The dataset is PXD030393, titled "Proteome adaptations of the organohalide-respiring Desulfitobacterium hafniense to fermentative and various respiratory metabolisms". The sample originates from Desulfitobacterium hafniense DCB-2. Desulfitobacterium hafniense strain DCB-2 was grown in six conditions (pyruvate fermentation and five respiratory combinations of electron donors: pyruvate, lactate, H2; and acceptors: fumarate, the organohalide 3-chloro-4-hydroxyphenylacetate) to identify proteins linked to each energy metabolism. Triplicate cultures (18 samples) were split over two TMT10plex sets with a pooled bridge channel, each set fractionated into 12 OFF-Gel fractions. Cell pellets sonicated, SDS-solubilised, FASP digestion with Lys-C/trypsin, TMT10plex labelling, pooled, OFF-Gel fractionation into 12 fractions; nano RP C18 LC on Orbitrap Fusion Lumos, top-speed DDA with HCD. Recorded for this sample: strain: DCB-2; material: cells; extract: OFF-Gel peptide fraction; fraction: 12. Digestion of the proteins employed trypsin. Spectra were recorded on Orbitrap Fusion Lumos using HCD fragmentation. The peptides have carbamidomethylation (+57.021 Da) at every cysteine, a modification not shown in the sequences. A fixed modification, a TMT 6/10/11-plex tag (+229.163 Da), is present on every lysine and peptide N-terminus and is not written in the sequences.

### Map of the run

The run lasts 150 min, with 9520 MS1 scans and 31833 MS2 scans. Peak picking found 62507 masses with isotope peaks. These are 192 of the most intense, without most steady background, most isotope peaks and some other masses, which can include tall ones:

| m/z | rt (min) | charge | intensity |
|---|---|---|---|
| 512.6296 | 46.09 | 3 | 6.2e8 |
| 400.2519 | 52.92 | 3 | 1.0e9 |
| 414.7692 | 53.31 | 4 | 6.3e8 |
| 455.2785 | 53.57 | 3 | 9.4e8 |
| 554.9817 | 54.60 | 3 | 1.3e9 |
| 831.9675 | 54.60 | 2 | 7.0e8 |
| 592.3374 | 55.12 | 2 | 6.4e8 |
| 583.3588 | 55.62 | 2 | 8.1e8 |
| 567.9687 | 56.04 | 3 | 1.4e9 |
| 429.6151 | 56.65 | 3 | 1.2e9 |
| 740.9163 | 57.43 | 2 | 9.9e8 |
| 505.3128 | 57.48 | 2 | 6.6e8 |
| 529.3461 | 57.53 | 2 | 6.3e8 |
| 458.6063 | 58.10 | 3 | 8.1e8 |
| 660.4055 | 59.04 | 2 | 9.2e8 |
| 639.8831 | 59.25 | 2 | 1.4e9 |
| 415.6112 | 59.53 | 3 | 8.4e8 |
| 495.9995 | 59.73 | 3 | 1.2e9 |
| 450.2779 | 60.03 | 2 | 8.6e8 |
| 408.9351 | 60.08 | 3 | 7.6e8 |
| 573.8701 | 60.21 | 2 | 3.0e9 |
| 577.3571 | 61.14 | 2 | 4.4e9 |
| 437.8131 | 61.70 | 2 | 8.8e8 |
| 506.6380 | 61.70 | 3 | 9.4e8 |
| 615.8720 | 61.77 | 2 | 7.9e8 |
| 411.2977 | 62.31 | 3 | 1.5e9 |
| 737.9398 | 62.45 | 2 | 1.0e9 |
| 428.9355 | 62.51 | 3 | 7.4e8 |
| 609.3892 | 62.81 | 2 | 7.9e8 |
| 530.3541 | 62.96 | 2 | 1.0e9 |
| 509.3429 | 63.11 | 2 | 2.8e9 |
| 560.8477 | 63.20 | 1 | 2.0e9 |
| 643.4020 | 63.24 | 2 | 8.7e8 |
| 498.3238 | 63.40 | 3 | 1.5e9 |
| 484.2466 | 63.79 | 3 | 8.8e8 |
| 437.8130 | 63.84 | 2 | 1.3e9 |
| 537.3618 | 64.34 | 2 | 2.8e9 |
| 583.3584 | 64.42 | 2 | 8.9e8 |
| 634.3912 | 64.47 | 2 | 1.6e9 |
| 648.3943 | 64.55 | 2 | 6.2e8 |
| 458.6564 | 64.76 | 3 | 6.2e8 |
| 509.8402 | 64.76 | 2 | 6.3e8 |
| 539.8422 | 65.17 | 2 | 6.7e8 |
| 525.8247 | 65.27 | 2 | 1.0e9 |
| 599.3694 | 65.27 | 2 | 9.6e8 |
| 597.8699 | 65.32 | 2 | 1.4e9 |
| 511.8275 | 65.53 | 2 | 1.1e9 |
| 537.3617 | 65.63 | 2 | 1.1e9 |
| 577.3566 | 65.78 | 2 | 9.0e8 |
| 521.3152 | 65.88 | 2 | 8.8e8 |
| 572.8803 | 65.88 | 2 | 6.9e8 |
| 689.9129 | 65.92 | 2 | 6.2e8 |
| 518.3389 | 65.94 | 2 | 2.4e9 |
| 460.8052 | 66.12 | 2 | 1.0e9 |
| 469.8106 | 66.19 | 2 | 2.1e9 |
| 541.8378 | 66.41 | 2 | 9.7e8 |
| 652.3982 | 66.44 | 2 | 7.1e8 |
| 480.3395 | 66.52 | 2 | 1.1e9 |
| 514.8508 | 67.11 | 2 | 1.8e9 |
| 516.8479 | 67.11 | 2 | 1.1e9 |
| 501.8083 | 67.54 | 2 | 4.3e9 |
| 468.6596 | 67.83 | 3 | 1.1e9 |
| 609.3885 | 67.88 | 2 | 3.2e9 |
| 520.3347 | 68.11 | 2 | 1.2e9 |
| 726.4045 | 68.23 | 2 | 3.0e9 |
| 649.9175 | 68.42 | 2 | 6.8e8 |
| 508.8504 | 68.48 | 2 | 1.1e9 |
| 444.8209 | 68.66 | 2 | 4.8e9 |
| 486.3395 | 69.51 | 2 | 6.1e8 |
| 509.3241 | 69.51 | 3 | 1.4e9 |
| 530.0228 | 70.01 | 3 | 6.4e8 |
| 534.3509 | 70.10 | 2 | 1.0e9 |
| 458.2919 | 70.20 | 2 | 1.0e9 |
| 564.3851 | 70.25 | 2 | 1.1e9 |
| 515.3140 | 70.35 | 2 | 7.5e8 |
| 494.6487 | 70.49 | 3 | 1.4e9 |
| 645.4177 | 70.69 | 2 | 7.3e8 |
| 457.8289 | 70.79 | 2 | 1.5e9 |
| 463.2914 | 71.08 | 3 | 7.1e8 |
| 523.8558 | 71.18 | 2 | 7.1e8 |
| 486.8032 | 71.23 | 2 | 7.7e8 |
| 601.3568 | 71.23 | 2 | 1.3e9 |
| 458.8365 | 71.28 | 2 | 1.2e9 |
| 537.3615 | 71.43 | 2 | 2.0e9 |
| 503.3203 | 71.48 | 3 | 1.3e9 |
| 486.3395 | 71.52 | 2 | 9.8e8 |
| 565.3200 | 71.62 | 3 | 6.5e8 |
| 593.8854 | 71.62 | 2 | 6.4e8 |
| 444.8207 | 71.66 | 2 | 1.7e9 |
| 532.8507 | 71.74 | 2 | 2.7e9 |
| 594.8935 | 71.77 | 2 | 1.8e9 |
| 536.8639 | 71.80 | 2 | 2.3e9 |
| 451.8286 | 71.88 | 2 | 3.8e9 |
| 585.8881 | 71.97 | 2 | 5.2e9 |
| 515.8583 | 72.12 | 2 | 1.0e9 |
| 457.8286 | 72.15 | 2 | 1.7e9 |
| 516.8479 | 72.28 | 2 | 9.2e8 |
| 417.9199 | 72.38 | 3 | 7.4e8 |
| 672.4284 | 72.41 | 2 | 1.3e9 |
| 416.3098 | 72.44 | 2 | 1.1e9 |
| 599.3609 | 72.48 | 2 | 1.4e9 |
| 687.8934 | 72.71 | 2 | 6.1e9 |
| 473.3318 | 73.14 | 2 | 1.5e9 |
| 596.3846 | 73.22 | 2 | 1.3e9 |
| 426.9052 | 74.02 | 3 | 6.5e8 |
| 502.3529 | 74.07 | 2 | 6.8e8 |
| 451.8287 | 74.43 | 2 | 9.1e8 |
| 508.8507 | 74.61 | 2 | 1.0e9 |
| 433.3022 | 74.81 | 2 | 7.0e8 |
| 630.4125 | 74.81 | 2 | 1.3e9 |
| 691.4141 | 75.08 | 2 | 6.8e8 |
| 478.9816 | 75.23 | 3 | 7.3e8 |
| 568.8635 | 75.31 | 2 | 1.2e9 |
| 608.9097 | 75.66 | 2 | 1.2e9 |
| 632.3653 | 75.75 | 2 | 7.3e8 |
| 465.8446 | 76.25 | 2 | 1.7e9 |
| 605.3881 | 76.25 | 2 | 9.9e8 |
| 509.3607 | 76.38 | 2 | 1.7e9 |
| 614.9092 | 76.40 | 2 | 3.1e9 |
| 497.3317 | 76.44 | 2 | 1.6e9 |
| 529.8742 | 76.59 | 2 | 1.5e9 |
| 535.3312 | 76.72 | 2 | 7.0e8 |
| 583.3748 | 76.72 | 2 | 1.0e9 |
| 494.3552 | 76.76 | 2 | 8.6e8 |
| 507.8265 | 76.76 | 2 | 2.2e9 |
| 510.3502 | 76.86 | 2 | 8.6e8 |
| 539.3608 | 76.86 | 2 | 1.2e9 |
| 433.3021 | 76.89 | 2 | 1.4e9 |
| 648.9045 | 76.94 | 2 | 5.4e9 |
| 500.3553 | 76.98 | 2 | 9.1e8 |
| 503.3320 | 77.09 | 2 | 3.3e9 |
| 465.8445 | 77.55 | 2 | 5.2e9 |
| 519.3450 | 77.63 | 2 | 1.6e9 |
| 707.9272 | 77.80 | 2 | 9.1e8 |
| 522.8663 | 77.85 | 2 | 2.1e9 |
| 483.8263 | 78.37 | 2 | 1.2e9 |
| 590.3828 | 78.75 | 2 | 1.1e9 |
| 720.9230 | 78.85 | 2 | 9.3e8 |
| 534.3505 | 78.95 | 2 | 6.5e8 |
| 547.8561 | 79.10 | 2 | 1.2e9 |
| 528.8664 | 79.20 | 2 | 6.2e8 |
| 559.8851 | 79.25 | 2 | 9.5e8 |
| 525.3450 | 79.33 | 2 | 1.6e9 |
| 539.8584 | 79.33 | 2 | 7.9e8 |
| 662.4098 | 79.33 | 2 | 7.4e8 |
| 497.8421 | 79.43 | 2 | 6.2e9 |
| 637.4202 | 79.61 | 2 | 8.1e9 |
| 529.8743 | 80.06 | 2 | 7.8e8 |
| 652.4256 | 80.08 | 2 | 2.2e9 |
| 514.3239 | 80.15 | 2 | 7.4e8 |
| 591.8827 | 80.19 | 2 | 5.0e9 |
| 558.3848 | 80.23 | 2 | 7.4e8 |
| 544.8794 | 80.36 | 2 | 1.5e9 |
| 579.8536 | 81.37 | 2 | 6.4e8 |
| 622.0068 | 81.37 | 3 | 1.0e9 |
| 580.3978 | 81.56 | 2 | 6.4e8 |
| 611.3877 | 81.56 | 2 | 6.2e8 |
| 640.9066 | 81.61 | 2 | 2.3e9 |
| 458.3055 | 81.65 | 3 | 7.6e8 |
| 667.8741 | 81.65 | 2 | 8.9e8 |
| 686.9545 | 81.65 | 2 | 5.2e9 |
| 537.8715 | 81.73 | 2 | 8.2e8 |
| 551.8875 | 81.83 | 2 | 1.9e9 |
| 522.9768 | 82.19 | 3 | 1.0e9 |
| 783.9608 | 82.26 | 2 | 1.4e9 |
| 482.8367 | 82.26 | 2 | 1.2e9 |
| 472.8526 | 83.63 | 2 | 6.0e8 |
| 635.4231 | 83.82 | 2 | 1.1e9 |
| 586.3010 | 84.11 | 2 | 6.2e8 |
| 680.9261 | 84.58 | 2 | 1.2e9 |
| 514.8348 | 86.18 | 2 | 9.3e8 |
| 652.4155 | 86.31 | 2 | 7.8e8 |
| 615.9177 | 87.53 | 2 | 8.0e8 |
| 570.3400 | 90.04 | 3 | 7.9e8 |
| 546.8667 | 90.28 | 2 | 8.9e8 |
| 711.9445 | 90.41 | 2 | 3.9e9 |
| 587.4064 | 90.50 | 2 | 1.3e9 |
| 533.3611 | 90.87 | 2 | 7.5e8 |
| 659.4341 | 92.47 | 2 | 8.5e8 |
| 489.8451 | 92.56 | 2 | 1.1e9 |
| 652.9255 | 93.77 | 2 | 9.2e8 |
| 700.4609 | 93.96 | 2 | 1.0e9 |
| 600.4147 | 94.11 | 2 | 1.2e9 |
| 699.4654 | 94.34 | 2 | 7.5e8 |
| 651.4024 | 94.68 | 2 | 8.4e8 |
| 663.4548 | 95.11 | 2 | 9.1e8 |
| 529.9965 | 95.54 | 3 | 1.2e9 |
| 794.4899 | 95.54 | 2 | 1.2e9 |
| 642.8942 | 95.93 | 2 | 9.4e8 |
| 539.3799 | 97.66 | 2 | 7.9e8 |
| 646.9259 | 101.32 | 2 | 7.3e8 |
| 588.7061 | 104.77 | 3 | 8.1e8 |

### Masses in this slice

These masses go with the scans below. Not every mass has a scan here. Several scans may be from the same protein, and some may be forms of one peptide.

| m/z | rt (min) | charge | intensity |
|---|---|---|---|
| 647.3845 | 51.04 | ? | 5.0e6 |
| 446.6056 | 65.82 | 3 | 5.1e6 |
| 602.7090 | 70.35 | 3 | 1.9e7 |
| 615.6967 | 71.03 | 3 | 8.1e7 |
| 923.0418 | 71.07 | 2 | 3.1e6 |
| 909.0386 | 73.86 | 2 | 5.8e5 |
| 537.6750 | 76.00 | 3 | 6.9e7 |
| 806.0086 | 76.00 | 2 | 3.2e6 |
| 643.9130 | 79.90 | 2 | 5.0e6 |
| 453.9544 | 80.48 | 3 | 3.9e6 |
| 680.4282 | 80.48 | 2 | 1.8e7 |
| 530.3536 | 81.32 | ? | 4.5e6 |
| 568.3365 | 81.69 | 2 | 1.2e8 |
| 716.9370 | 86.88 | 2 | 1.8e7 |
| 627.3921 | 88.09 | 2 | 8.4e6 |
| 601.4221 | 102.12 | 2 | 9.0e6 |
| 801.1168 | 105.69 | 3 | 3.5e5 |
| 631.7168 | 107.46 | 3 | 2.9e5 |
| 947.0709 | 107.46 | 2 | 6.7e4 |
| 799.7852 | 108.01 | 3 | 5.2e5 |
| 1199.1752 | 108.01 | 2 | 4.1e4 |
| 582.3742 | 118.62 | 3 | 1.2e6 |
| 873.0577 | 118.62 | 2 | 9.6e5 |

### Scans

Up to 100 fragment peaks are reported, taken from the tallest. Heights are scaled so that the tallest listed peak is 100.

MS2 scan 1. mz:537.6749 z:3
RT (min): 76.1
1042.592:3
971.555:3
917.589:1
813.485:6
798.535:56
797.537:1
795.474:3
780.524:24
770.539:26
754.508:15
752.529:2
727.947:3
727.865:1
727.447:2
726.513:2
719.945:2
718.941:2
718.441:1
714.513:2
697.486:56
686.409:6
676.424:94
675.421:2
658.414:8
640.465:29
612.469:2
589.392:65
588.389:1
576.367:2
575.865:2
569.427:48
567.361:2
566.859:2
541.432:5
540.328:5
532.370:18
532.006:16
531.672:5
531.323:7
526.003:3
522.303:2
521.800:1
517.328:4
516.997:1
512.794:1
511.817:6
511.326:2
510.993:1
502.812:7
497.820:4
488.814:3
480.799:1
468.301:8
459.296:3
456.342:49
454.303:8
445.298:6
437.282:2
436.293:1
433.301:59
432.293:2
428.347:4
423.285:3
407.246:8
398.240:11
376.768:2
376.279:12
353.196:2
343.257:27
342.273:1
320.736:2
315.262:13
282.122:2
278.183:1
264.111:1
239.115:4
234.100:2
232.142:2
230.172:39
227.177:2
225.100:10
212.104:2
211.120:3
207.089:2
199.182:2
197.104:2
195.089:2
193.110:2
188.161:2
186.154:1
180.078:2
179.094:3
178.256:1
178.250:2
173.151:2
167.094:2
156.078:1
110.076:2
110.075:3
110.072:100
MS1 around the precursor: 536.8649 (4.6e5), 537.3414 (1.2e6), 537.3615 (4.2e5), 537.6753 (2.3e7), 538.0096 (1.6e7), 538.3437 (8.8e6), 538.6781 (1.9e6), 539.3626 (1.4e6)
Peak identities: {"y1 +K": 376.279, "y2 +G": 433.301, "y3 +V": 532.370, "y4 +G": 589.392, "y5 +S": 676.424, "y6 +H": 813.485, "y6 2+": 407.246, "y8 +GT": 971.555, "y9 +A": 1042.592, "y9 2+": 521.800, "b1 +I": 343.257, "b2 +L": 456.342, "b3 +I": 569.427, "b4 +A": 640.465, "b5 +G": 697.486, "b6 +T": 798.535, "b7 2+ +H": 468.301, "b8 2+ +S": 511.817, "b9 2+ +G": 540.328, "y5-H2O": 658.414, "y6-H2O": 795.474, "y6-H2O 2+": 398.240, "y9-H2O 2+": 512.794, "b6-H2O": 780.524, "b7-H2O": 917.589, "b7-H2O 2+": 459.296, "b8-H2O 2+": 502.812, "b9-H2O 2+": 531.323, "a1": 315.262, "a2": 428.347, "a3": 541.432, "a4": 612.469, "a6": 770.539, "precursor-H2O 3+": 531.672, "int HS-CO": 197.104, "int LI-CO": 199.182, "int HS-H2O": 207.089, "int TH-CO": 211.120, "int HS": 225.100, "int LI": 227.177, "int TH": 239.115, "int HSG-H2O": 264.111, "int HSG": 282.122, "immonium H": 110.072, "tag ion": 230.172, "y9 2+ iso1": 522.303}
Proposed sequence: ILIAGTHSGVGK (very high, 99%)

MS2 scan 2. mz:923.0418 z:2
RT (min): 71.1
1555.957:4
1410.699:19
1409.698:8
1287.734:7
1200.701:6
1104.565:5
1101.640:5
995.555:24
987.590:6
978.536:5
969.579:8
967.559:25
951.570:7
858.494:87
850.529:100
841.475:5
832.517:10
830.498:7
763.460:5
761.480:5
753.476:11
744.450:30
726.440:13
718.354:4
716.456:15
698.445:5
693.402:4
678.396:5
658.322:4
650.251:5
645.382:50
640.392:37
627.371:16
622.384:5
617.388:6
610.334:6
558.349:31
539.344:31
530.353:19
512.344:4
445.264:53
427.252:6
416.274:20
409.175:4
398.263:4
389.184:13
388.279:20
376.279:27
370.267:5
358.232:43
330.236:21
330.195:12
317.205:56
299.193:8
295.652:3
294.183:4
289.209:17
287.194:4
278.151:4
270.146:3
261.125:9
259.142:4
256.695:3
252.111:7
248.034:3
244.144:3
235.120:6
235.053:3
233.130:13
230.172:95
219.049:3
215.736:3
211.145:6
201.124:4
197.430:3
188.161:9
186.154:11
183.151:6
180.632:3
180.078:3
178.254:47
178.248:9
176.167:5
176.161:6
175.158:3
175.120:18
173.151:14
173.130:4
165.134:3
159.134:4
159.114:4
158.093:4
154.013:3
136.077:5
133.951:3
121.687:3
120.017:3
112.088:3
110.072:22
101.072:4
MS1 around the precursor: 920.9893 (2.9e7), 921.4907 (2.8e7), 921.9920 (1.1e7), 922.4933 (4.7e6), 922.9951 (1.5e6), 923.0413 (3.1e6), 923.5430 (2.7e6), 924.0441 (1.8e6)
Peak identities: {"y1 +K": 376.279, "y2 +Y": 539.344, "y3 +T": 640.392, "y4 +L": 753.476, "y5 +P": 850.529, "y6 +H": 987.590, "y7 +N": 1101.640, "y8 +V": 1200.701, "y9 +S": 1287.734, "b1 +Q": 358.232, "b2 +S": 445.264, "b3 +I": 558.349, "b4 +S": 645.382, "b5 +V": 744.450, "b6 +N": 858.494, "b7 +H": 995.555, "y3-H2O": 622.384, "y5-H2O": 832.517, "y6-H2O": 969.579, "b2-H2O": 427.252, "b4-H2O": 627.371, "b5-H2O": 726.440, "b6-NH3": 841.475, "b7-NH3": 978.536, "a1": 330.236, "a3": 530.353, "a4": 617.388, "a5": 716.456, "a6": 830.498, "a7": 967.559, "int SI-CO": 173.130, "int PL-CO": 183.151, "int SI": 201.124, "int PL": 211.145, "int HP": 235.120, "int NH": 252.111, "immonium Q": 101.072, "immonium H": 110.072, "immonium Y": 136.077, "tag ion": 230.172}
Proposed sequence: QSISVNHPLTYK (very high, 99%)

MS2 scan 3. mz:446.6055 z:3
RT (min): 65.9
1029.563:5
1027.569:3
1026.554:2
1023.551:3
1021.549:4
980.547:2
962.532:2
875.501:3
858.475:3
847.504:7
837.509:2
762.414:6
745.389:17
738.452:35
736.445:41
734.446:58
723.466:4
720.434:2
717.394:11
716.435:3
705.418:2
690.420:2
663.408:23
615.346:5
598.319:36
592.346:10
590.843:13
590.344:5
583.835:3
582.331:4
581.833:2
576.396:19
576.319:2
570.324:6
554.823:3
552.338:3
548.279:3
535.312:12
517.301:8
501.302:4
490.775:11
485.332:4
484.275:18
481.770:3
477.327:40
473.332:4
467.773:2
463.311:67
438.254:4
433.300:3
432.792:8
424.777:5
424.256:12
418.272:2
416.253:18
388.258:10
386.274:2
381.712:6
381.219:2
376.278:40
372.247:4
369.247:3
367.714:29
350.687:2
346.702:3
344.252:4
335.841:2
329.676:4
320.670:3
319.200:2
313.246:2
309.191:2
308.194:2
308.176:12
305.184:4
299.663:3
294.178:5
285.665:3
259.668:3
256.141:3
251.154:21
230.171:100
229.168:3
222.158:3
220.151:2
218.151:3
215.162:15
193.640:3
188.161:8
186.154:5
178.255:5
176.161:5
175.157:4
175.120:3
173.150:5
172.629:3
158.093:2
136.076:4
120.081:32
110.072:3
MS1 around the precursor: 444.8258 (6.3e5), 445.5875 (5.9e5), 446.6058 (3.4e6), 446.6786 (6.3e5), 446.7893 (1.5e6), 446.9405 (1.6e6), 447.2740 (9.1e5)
Peak identities: {"y1 +K": 376.278, "y2 +S": 463.311, "y3 +L": 576.396, "y4 +F": 723.466, "y5 +N": 837.509, "b1 +R": 386.274, "b1 2+": 193.640, "b2 +D": 501.302, "b2 2+": 251.154, "b3 +N": 615.346, "b3 2+": 308.176, "b4 +F": 762.414, "b4 2+": 381.712, "b5 +L": 875.501, "b5 2+": 438.254, "b6 +S": 962.532, "b6 2+": 481.770, "b2-NH3": 484.275, "b3-NH3": 598.319, "b3-NH3 2+": 299.663, "b4-NH3": 745.389, "b5-NH3": 858.475, "a5": 847.504, "immonium F": 120.081, "tag ion": 230.171}
Proposed sequence: RDNFLSK (very high, 99%)

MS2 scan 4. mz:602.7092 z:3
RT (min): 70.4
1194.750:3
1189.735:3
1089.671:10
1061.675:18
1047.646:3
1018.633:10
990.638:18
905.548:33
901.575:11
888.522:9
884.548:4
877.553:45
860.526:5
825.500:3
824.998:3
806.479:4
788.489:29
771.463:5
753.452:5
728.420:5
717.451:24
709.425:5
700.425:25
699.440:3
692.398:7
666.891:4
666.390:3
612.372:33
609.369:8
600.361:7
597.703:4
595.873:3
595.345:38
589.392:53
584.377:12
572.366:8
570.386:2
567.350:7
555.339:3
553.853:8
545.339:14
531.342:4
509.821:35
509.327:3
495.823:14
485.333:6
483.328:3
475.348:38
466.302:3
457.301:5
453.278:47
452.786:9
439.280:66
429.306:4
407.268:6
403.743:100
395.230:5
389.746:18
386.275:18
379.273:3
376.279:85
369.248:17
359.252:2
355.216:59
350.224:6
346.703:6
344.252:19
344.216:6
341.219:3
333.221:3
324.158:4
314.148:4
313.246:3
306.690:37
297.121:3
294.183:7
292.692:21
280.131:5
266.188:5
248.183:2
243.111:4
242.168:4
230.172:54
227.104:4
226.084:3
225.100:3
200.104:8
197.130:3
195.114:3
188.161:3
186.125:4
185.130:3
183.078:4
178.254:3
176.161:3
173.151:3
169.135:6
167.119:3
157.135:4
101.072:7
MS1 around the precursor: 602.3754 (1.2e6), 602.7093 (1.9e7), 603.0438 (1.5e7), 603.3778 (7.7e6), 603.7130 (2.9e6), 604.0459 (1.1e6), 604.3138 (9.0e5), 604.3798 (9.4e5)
Peak identities: {"y1 +K": 376.279, "y2 +V": 475.348, "y3 +N": 589.392, "y4 +Q": 717.451, "y5 +A": 788.489, "y6 +L": 901.575, "y9 +PPV": 1194.750, "b1 +R": 386.275, "b2 +P": 483.328, "b2 2+": 242.168, "b3 +E": 612.372, "b3 2+": 306.690, "b4 +P": 709.425, "b4 2+": 355.216, "b5 +P": 806.479, "b5 2+": 403.743, "b6 +V": 905.548, "b6 2+": 453.278, "b7 +L": 1018.633, "b7 2+": 509.821, "b8 +A": 1089.671, "b8 2+": 545.339, "b9 2+ +Q": 609.369, "b10 2+ +N": 666.390, "y1-NH3": 359.252, "y3-NH3": 572.366, "y4-H2O": 699.440, "y4-NH3": 700.425, "y5-NH3": 771.463, "y6-NH3": 884.548, "b2-NH3": 466.302, "b3-NH3": 595.345, "b4-NH3": 692.398, "b4-NH3 2+": 346.703, "b5-NH3 2+": 395.230, "b6-NH3": 888.522, "b9-H2O 2+": 600.361, "a3": 584.377, "a6": 877.553, "a7": 990.638, "a8": 1061.675, "int LA-CO": 157.135, "int PP-CO": 167.119, "int PV-CO": 169.135, "int LA": 185.130, "int PP": 195.114, "int PV": 197.130, "int AQ": 200.104, "int PE": 227.104, "int QN": 243.111, "int PPV": 294.183, "int AQN": 314.148, "int PEP": 324.158, "int PPVL": 407.268, "immonium Q": 101.072, "tag ion": 230.172, "b10 2+ iso1": 666.891}
Proposed sequence: RPEPPVLAQNVK (very high, 99%)

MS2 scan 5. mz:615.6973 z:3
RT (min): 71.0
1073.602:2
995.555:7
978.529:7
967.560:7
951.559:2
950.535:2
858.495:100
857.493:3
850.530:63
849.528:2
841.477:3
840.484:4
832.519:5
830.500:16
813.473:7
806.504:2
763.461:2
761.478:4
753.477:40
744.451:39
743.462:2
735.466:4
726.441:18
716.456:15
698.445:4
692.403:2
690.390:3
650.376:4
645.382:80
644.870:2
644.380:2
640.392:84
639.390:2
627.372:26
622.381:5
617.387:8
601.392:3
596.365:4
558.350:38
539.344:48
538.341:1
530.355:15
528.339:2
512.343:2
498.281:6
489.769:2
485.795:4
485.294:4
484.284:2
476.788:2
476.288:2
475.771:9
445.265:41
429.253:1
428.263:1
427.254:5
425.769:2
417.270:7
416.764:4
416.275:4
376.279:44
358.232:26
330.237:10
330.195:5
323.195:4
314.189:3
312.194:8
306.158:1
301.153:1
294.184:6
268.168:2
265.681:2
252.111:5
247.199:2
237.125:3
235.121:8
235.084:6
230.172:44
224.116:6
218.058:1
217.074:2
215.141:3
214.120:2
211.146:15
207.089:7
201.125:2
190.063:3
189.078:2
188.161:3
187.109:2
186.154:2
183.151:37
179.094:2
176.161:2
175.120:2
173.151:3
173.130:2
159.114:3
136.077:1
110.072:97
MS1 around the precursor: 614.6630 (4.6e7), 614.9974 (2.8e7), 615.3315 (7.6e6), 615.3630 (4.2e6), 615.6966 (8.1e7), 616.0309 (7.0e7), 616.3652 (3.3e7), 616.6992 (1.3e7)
The same neutral mass as scan 2, at another charge and at about the same time. Recurring here: that scan's b5, b6, b7, y1, y2, y3, y4 and y5.
Peak identities: {"y1 +K": 376.279, "y2 +Y": 539.344, "y3 +T": 640.392, "y4 +L": 753.477, "y5 +P": 850.530, "y5 2+": 425.769, "b1 +Q": 358.232, "b2 +S": 445.265, "b3 +I": 558.350, "b4 +S": 645.382, "b5 +V": 744.451, "b6 +N": 858.495, "b7 +H": 995.555, "b7 2+": 498.281, "y3-H2O": 622.381, "y4-H2O": 735.466, "y5-H2O": 832.519, "y5-H2O 2+": 416.764, "y6-H2O 2+": 485.294, "y10-NH3 2+": 692.403, "b2-H2O": 427.254, "b4-H2O": 627.372, "b5-H2O": 726.441, "b6-H2O": 840.484, "b7-NH3": 978.529, "b7-NH3 2+": 489.769, "b10-H2O 2+": 644.870, "a1": 330.237, "a2": 417.270, "a3": 530.355, "a4": 617.387, "a5": 716.456, "a6": 830.500, "a7": 967.560, "int SV-CO": 159.114, "int SI-CO": 173.130, "int PL-CO": 183.151, "int SV": 187.109, "int SI": 201.125, "int PL": 211.146, "int VN": 214.120, "int LT": 215.141, "int NH-CO": 224.116, "int HP": 235.121, "int NH": 252.111, "int PLT-H2O": 294.184, "int SVN": 301.153, "int PLT": 312.194, "immonium H": 110.072, "immonium Y": 136.077, "tag ion": 230.172, "y6-H2O 2+ iso1": 485.795}
Proposed sequence: QSISVNHPLTYK (very high, 99%)

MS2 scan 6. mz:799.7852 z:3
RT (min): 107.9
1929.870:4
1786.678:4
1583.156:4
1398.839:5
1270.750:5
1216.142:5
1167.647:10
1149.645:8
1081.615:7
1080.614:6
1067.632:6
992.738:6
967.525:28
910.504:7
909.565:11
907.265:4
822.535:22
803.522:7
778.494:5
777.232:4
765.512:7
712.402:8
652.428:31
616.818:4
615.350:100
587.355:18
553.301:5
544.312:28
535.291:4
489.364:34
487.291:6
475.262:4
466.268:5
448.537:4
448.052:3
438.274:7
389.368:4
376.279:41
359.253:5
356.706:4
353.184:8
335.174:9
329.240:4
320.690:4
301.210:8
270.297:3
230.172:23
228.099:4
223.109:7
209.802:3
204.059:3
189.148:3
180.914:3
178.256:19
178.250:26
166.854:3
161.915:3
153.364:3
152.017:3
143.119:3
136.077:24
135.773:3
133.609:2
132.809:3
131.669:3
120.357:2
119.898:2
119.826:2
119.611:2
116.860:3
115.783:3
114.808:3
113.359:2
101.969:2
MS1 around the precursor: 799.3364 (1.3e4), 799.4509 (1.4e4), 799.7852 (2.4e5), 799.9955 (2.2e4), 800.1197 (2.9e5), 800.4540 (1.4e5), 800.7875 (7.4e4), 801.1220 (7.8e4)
Peak identities: {"y1 +K": 376.279, "y2 +L": 489.364, "y3 +Y": 652.428, "y4 +L": 765.512, "y5 +G": 822.535, "y6 +S": 909.565, "y8 +GT": 1067.632, "b1 +A": 301.210, "b2 +W": 487.291, "b3 +G": 544.312, "b4 +A": 615.350, "b5 +P": 712.402, "b7 +PT": 910.504, "b8 +G": 967.525, "b9 +I": 1080.614, "b10 +S": 1167.647, "y1-NH3": 359.253, "a4": 587.355, "int PPTG": 353.184, "int PPTGI": 466.268, "int PPTGIS": 553.301, "immonium Y": 136.077, "tag ion": 230.172, "b9 iso1": 1081.615}
Proposed sequence: AWGAPPTGISYGTSGLYLK (very high, 99%)

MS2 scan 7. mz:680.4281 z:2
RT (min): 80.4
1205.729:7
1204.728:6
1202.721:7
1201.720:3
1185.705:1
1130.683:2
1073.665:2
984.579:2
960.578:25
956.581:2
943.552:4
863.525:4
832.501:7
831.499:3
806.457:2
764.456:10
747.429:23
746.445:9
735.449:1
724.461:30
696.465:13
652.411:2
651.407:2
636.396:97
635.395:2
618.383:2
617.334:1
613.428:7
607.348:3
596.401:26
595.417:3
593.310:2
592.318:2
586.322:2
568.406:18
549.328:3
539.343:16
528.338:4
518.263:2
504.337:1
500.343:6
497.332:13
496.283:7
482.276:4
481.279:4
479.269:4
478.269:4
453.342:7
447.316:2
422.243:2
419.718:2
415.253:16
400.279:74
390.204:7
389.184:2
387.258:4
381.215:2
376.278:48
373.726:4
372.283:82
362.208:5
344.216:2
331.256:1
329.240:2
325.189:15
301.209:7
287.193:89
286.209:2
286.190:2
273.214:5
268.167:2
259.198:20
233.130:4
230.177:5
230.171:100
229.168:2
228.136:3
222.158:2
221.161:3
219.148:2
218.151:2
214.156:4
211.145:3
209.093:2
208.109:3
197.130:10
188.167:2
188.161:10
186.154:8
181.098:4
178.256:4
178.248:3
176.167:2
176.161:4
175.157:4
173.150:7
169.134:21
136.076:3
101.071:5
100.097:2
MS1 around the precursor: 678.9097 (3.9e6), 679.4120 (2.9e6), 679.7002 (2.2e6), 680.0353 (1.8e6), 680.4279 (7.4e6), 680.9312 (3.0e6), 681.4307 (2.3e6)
Peak identities: {"y1 +K": 376.278, "y2 +Y": 539.343, "y3 +P": 636.396, "y4 +Q": 764.456, "y5 +V": 863.525, "y6 +P": 960.578, "y7 +L": 1073.665, "b1 +G": 287.193, "b2 +L": 400.279, "b3 +P": 497.332, "b4 +V": 596.401, "b5 +Q": 724.461, "b7 +PY": 984.579, "y3-H2O": 618.383, "y4-H2O": 746.445, "y4-NH3": 747.429, "y6-NH3": 943.552, "a1": 259.198, "a2": 372.283, "a4": 568.406, "a5": 696.465, "a7": 956.581, "int PV-CO": 169.134, "int PV": 197.130, "int LP": 211.145, "int VQ": 228.136, "int PVQ": 325.189, "int QPY": 389.184, "int PVQP": 422.243, "immonium Q": 101.071, "immonium Y": 136.076, "tag ion": 230.171}
Proposed sequence: GLPVQPYK (very high, 99%)

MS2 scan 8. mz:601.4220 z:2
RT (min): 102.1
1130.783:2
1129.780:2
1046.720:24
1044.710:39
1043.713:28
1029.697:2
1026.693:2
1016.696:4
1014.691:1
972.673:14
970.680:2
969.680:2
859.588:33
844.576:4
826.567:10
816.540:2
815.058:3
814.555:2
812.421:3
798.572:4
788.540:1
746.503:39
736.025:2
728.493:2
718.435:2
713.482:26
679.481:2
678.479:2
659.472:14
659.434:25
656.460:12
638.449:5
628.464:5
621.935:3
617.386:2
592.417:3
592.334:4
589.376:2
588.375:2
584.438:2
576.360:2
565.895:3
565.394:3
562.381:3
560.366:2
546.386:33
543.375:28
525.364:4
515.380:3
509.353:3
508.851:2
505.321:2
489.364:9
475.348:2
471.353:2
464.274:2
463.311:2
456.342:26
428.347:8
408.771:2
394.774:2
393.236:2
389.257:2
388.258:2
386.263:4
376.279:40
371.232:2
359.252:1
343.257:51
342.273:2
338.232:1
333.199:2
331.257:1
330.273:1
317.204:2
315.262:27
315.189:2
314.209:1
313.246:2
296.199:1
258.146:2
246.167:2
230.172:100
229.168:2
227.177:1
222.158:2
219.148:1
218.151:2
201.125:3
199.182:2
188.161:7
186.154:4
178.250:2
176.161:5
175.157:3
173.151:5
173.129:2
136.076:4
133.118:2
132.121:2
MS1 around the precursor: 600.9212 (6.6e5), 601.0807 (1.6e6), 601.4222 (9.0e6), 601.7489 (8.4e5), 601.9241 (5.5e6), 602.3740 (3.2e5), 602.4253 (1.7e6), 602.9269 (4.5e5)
Peak identities: {"y1 +K": 376.279, "y2 +I": 489.364, "y3 +G": 546.386, "y4 +L": 659.472, "y5 +S": 746.503, "y6 +I": 859.588, "b1 +L": 343.257, "b2 +I": 456.342, "b3 +S": 543.375, "b4 +L": 656.460, "b5 +G": 713.482, "b6 +I": 826.567, "y1-NH3": 359.252, "y2-H2O": 471.353, "y5-H2O": 728.493, "b3-H2O": 525.364, "b4-H2O": 638.449, "a1": 315.262, "a2": 428.347, "a3": 515.380, "a4": 628.464, "a6": 798.572, "precursor-H2O 2+": 592.417, "int IS-CO": 173.129, "int IS": 201.125, "int SLG": 258.146, "int ISL-H2O": 296.199, "int ISL": 314.209, "int ISLG": 371.232, "tag ion": 230.172}
Proposed sequence: LISLGIK (high, 85%); alternatively LLSIGIK (very low, 10%)
Likely interfering peptide: YAQYGVPSYVNIVTGPSK, 4+, precursor 601.09. Ions: y2 463.311, b2 464.274, y3 560.366, b3 592.334, y4 617.386, y5 718.435, b5 812.421

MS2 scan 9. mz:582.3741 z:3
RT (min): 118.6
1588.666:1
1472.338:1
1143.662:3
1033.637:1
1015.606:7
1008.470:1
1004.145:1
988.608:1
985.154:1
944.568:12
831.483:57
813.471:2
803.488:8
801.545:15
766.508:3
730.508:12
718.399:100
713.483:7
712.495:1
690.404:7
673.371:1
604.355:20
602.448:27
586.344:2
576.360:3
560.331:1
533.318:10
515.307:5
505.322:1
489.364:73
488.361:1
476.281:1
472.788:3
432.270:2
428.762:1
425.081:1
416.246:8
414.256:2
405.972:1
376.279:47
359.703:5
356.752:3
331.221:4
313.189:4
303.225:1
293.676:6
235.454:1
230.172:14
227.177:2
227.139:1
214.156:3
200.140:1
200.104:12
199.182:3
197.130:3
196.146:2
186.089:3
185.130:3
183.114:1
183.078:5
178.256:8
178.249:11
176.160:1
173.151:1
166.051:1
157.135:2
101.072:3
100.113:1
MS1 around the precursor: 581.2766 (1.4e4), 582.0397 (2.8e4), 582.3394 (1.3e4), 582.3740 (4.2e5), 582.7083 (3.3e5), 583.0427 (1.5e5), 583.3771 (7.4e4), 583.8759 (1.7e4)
Peak identities: {"y1 +K": 376.279, "y2 +L": 489.364, "y3 +I": 602.448, "y4 +Q": 730.508, "y5 +A": 801.545, "b1 +T": 331.221, "b2 +T": 432.270, "b3 +T": 533.318, "b4 +A": 604.355, "b5 +N": 718.399, "b6 +L": 831.483, "b7 +L": 944.568, "b8 +A": 1015.606, "b9 +Q": 1143.662, "y4-H2O": 712.495, "y4-NH3": 713.483, "b2-H2O": 414.256, "b3-H2O": 515.307, "b4-H2O": 586.344, "b6-H2O": 813.471, "a1": 303.225, "a3": 505.322, "a4": 576.360, "a5": 690.404, "a6": 803.488, "int LA-CO": 157.135, "int LA": 185.130, "int AN": 186.089, "int LL-CO": 199.182, "int AQ": 200.104, "int LL": 227.177, "int LAQ": 313.189, "immonium Q": 101.072, "tag ion": 230.172}
Proposed sequence: TTTANLLAQILK (very high, 99%)

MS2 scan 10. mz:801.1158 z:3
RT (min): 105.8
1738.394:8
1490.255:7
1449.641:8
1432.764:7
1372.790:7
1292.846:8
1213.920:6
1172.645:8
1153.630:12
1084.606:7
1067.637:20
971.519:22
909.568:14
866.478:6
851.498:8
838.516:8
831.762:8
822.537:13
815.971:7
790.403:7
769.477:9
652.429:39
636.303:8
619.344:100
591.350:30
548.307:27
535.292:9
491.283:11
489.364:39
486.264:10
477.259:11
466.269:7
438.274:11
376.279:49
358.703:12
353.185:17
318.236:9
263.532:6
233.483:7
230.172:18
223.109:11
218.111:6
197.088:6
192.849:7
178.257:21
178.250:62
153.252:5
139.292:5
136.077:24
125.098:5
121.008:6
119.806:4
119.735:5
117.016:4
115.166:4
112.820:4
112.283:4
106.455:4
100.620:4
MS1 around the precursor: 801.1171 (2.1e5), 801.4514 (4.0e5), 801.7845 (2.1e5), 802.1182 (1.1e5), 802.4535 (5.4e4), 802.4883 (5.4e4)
Compared with scan 6, this peptide measures about 3.99 Da heavier. Shared peaks include that scan's y1, y2, y3, y5, y6 and y8. Shifted by that mass: scan 6's b2 to 491.283, b3 to 548.307, b4 to 619.344, b8 to 971.519, b9 to 1084.606.
Peak identities: {"y1 +K": 376.279, "y2 +L": 489.364, "y3 +Y": 652.429, "y5 +GL": 822.537, "y6 +S": 909.568, "y8 +GT": 1067.637, "b2 +AW[+3.9949]": 491.283, "b3 +G": 548.307, "b4 +A": 619.344, "b8": 971.519, "b9 +I": 1084.606, "b10-H2O": 1153.630, "a4": 591.350, "int PPTG": 353.185, "int PPTGI": 466.269, "immonium Y": 136.077, "tag ion": 230.172}
Proposed sequence: AW[+3.9949]GAPPTGISYGTSGLYLK (high, 90%)

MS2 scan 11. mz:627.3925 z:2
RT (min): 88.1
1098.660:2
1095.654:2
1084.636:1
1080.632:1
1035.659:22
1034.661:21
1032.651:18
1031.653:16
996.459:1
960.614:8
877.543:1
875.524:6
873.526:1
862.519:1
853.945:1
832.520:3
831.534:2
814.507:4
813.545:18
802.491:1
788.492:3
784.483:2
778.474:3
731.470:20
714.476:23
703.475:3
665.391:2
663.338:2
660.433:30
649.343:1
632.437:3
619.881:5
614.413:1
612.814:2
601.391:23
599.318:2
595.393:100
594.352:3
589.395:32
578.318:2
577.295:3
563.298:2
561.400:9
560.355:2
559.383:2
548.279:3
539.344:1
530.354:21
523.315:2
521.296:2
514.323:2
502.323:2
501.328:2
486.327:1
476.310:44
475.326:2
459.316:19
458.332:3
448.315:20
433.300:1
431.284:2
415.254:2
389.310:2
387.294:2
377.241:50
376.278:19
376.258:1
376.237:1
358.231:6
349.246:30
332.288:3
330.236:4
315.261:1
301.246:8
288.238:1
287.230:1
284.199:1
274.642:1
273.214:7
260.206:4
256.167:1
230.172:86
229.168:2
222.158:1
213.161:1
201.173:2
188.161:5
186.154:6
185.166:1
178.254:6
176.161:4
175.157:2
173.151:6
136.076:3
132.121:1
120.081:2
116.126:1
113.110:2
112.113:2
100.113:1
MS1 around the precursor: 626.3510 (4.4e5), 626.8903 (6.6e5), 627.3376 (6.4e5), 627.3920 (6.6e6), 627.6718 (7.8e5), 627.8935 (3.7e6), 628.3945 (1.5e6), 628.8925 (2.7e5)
Peak identities: {"y1 +K": 376.278, "y2 +M[+15.9949]": 523.315, "y3 +A": 594.352, "y4 +A": 665.391, "y5 +L": 778.474, "y6 +V": 877.543, "b1 +F": 377.241, "b2 +V": 476.310, "b3 +L": 589.395, "b4 +A": 660.433, "b5 +A": 731.470, "y2-CH4SO": 459.316, "y3-CH4SO": 530.354, "y4-CH4SO": 601.391, "y5-CH4SO": 714.476, "y6-CH4SO": 813.545, "b6-CH4SO": 814.507, "a1": 349.246, "a2": 448.315, "a3": 561.400, "a4": 632.437, "a5": 703.475, "precursor-CH4SO 2+": 595.393, "int LAA": 256.167, "int VLA": 284.199, "immonium F": 120.081, "tag ion": 230.172}
Proposed sequence: FVLAAM[+15.9949]K (very high, 99%)

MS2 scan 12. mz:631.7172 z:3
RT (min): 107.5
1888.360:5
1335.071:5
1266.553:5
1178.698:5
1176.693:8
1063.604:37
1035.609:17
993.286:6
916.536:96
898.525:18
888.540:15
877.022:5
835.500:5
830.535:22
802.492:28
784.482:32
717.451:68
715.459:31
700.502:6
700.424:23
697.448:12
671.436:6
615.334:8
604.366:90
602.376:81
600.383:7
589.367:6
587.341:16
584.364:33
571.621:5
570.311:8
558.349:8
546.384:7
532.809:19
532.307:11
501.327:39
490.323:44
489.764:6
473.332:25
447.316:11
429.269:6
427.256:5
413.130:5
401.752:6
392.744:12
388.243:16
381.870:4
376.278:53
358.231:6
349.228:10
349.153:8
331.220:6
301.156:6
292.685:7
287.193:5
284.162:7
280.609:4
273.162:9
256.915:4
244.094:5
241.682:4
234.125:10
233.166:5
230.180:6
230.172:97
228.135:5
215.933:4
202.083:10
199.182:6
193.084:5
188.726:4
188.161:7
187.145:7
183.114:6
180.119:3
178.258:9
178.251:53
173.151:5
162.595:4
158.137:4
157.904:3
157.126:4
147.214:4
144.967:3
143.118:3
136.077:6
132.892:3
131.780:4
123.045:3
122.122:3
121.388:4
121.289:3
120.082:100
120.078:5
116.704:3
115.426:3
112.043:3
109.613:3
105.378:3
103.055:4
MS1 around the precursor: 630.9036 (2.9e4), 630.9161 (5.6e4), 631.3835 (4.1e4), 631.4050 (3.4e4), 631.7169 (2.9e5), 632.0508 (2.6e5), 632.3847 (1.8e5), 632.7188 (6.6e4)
Peak identities: {"y1 +K": 376.278, "y2 +N": 490.323, "y3 +N": 604.366, "y4 +I": 717.451, "y5 +I": 830.535, "b1 +T": 331.220, "b2 +G": 388.243, "b3 +I": 501.327, "b4 +T": 602.376, "b5 +I": 715.459, "b6 +S": 802.492, "b7 +N": 916.536, "b8 +F": 1063.604, "b9 +I": 1176.693, "y3-NH3": 587.341, "y4-NH3": 700.424, "b4-H2O": 584.364, "b5-H2O": 697.448, "b6-H2O": 784.482, "b7-H2O": 898.525, "a3": 473.332, "a7": 888.540, "a8": 1035.609, "int SN": 202.083, "int IN": 228.135, "int SNF": 349.153, "immonium F": 120.082, "tag ion": 230.172}
Proposed sequence: TGITISNFIINNK (very high, 99%)

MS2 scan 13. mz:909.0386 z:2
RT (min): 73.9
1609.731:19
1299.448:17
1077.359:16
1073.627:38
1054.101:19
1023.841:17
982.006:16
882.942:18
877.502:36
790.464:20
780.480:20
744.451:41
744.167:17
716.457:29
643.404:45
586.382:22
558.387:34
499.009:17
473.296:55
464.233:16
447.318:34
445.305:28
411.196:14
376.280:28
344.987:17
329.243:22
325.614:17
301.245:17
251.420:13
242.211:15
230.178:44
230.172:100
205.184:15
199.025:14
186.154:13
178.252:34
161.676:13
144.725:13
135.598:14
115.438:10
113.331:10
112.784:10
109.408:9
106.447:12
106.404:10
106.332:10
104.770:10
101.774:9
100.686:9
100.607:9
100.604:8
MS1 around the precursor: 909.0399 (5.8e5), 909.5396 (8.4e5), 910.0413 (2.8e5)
Peak identities: {"y1 +K": 376.280, "y2 +A": 447.318, "y5 +NTQ": 790.464, "y6 +S": 877.502, "y8 +PV": 1073.627, "b1 +V": 329.243, "b3 +GS": 473.296, "b4 +I": 586.382, "b5 +G": 643.404, "b6 +T": 744.451, "a1": 301.245, "a3": 445.305, "a4": 558.387, "a6": 716.457, "tag ion": 230.172}
Proposed sequence: VGSIGTPVSNTQAK (very high, 99%)

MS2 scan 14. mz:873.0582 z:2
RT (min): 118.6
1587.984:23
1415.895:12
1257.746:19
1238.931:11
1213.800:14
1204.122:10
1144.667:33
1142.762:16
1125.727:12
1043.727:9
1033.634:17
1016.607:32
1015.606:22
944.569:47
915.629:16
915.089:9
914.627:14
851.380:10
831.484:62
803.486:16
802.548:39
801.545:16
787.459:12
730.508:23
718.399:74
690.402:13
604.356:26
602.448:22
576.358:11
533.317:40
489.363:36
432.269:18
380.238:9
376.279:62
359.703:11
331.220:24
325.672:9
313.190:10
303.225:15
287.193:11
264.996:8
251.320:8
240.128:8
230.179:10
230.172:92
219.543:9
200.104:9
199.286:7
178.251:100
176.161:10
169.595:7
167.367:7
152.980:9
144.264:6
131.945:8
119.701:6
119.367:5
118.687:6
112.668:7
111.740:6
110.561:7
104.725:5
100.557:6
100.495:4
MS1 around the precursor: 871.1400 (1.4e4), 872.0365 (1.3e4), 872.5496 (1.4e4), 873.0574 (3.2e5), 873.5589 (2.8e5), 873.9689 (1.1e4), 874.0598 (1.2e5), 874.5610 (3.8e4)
Same neutral mass as scan 9, in a different charge state and at about the same time. Shared peaks include scan 9's b6, b7, b8, y1, y2, y3, y4 and y5.
Peak identities: {"y1 +K": 376.279, "y2 +L": 489.363, "y3 +I": 602.448, "y4 +Q": 730.508, "y5 +A": 801.545, "y6 +L": 914.627, "b1 +T": 331.220, "b2 +T": 432.269, "b3 +T": 533.317, "b4 +A": 604.356, "b5 +N": 718.399, "b6 +L": 831.484, "b7 +L": 944.569, "b8 +A": 1015.606, "a1": 303.225, "a4": 576.358, "a5": 690.402, "a6": 803.486, "int AQ": 200.104, "int LAQ": 313.190, "tag ion": 230.172, "y6 iso1": 915.629}
Proposed sequence: TTTANLLAQILK (very high, 99%)

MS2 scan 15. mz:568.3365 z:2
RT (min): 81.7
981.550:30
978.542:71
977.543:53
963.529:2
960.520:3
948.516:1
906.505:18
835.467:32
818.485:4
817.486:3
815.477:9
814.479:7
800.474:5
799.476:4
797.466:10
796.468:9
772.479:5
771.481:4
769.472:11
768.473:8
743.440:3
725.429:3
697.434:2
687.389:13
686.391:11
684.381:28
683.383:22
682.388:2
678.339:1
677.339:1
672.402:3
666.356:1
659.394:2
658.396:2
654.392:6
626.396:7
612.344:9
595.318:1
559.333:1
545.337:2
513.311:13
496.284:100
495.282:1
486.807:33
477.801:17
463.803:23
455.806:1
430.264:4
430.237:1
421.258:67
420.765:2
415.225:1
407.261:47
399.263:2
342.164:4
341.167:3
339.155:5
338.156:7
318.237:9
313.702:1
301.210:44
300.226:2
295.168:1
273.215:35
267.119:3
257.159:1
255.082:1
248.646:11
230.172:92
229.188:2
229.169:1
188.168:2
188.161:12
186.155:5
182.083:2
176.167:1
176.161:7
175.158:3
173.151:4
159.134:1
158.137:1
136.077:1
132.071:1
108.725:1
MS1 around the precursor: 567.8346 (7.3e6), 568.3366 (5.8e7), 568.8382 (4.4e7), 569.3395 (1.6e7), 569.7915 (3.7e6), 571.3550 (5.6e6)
Peak identities: no ion series assigned
Proposed sequence: no peptide assigned

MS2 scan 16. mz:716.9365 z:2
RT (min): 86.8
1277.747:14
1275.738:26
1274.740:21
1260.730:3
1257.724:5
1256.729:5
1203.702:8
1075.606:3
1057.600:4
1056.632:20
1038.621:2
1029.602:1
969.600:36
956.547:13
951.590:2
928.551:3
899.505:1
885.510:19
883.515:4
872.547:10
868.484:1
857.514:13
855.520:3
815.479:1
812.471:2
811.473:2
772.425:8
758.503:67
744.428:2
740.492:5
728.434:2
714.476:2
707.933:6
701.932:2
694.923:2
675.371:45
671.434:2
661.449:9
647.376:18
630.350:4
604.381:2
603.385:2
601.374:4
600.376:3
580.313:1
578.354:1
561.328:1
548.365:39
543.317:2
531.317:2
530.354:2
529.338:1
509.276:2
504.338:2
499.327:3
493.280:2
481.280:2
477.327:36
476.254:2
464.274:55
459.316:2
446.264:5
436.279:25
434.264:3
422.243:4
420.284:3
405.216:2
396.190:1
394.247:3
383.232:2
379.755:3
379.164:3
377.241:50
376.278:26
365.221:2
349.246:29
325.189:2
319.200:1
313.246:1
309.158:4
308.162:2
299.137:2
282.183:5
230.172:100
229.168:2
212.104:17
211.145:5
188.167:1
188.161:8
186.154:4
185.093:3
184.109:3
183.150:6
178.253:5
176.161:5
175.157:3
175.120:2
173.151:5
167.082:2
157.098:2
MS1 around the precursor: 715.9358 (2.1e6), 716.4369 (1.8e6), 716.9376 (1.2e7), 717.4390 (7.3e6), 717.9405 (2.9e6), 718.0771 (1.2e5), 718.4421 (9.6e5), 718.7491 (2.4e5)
Peak identities: {"y1 +K": 376.278, "y2 +T": 477.327, "y3 +A": 548.365, "y4 +L": 661.449, "y5 +P": 758.503, "y5 2+": 379.755, "y6 +N": 872.547, "y7 +P": 969.600, "y8 +S": 1056.632, "b1 +F": 377.241, "b2 +S": 464.274, "b3 +P": 561.328, "b4 +N": 675.371, "b5 +P": 772.425, "b6 +L": 885.510, "b7 +A": 956.547, "b8 +T": 1057.600, "y2-H2O": 459.316, "y3-H2O": 530.354, "y5-H2O": 740.492, "y6-NH3": 855.520, "y7-H2O": 951.590, "y8-H2O": 1038.621, "b2-H2O": 446.264, "b3-H2O": 543.317, "b6-NH3": 868.484, "a1": 349.246, "a2": 436.279, "a4": 647.376, "a5": 744.428, "a6": 857.514, "a7": 928.551, "a8": 1029.602, "precursor-H2O 2+": 707.933, "int SP-CO": 157.098, "int SP-H2O": 167.082, "int PL-CO": 183.150, "int PN-CO": 184.109, "int SP": 185.093, "int PL": 211.145, "int PN": 212.104, "int PLA": 282.183, "int SPN": 299.137, "int PNP": 309.158, "int NPL": 325.189, "int PLAT": 383.232, "int SPNP": 396.190, "int PNPL": 422.243, "int PNPLA": 493.280, "tag ion": 230.172}
Proposed sequence: FSPNPLATK (very high, 99%)

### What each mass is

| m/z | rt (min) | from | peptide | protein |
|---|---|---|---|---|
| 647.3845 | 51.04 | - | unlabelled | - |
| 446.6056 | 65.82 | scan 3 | RDNFLSK | cbiA |
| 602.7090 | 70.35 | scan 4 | RPEPPVLAQNVK | murT |
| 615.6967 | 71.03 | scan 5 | QSISVNHPLTYK | ResB family protein (B8G2M6) |
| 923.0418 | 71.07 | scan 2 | QSISVNHPLTYK | ResB family protein (B8G2M6) |
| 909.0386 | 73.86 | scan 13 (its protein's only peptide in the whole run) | VGSIGTPVSNTQAK | AMP-dependent synthetase and ligase (B8FQW8) (rests on one peptide) |
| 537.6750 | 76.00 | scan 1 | ILIAGTHSGVGK | cbiA |
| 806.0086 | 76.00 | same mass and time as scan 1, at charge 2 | ILIAGTHSGVGK | cbiA |
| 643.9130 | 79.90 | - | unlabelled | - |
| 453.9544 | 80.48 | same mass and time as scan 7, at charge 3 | GLPVQPYK | cbiA |
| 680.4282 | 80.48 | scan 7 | GLPVQPYK | cbiA |
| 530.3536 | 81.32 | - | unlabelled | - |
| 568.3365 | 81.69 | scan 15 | unlabelled | - |
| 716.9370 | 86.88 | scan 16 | FSPNPLATK | Uncharacterized protein (B8FXP9) |
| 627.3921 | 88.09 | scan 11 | FVLAAM[+15.9949]K | ResB family protein (B8G2M6) |
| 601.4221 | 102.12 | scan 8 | LISLGIK | Peptidase U62 modulator of DNA gyrase (B8FT80) |
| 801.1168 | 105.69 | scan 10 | AW[+3.9949]GAPPTGISYGTSGLYLK | Peptidase U62 modulator of DNA gyrase (B8FT80) |
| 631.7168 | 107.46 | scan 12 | TGITISNFIINNK | Uncharacterized protein (B8FXP9) |
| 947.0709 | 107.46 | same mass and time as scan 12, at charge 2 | TGITISNFIINNK | Uncharacterized protein (B8FXP9) |
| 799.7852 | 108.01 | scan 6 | AWGAPPTGISYGTSGLYLK | Peptidase U62 modulator of DNA gyrase (B8FT80) |
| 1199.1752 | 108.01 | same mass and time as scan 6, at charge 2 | AWGAPPTGISYGTSGLYLK | Peptidase U62 modulator of DNA gyrase (B8FT80) |
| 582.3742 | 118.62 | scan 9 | TTTANLLAQILK | murT |
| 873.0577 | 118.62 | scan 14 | TTTANLLAQILK | murT |

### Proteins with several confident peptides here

- Scans 1, 3 and 7: 3 peptides of Cobyrinate a,c-diamide synthase (cbiA, B8G244). These scans cover residues 9-20, 35-42 and 408-414 of its 488 residues.
- Scans 2, 5 and 11: 2 peptides of ResB family protein (Dhaf_3358, B8G2M6). These scans cover residues 248-259 and 303-309 of its 434 residues.
- Scans 4, 9 and 14: 2 peptides of Lipid II isoglutaminyl synthase (glutamine-hydrolyzing) subunit MurT (murT, B8G283). These scans cover residues 75-86 and 249-260 of its 476 residues.
- Scans 6, 8 and 10: 2 peptides of Peptidase U62 modulator of DNA gyrase (Dhaf_4087, B8FT80). These scans cover residues 37-43 and 328-346 of its 440 residues.
- Scans 12 and 16: 2 peptides of Uncharacterized protein (Dhaf_4653, B8FXP9). These scans cover residues 44-52 and 89-101 of its 212 residues.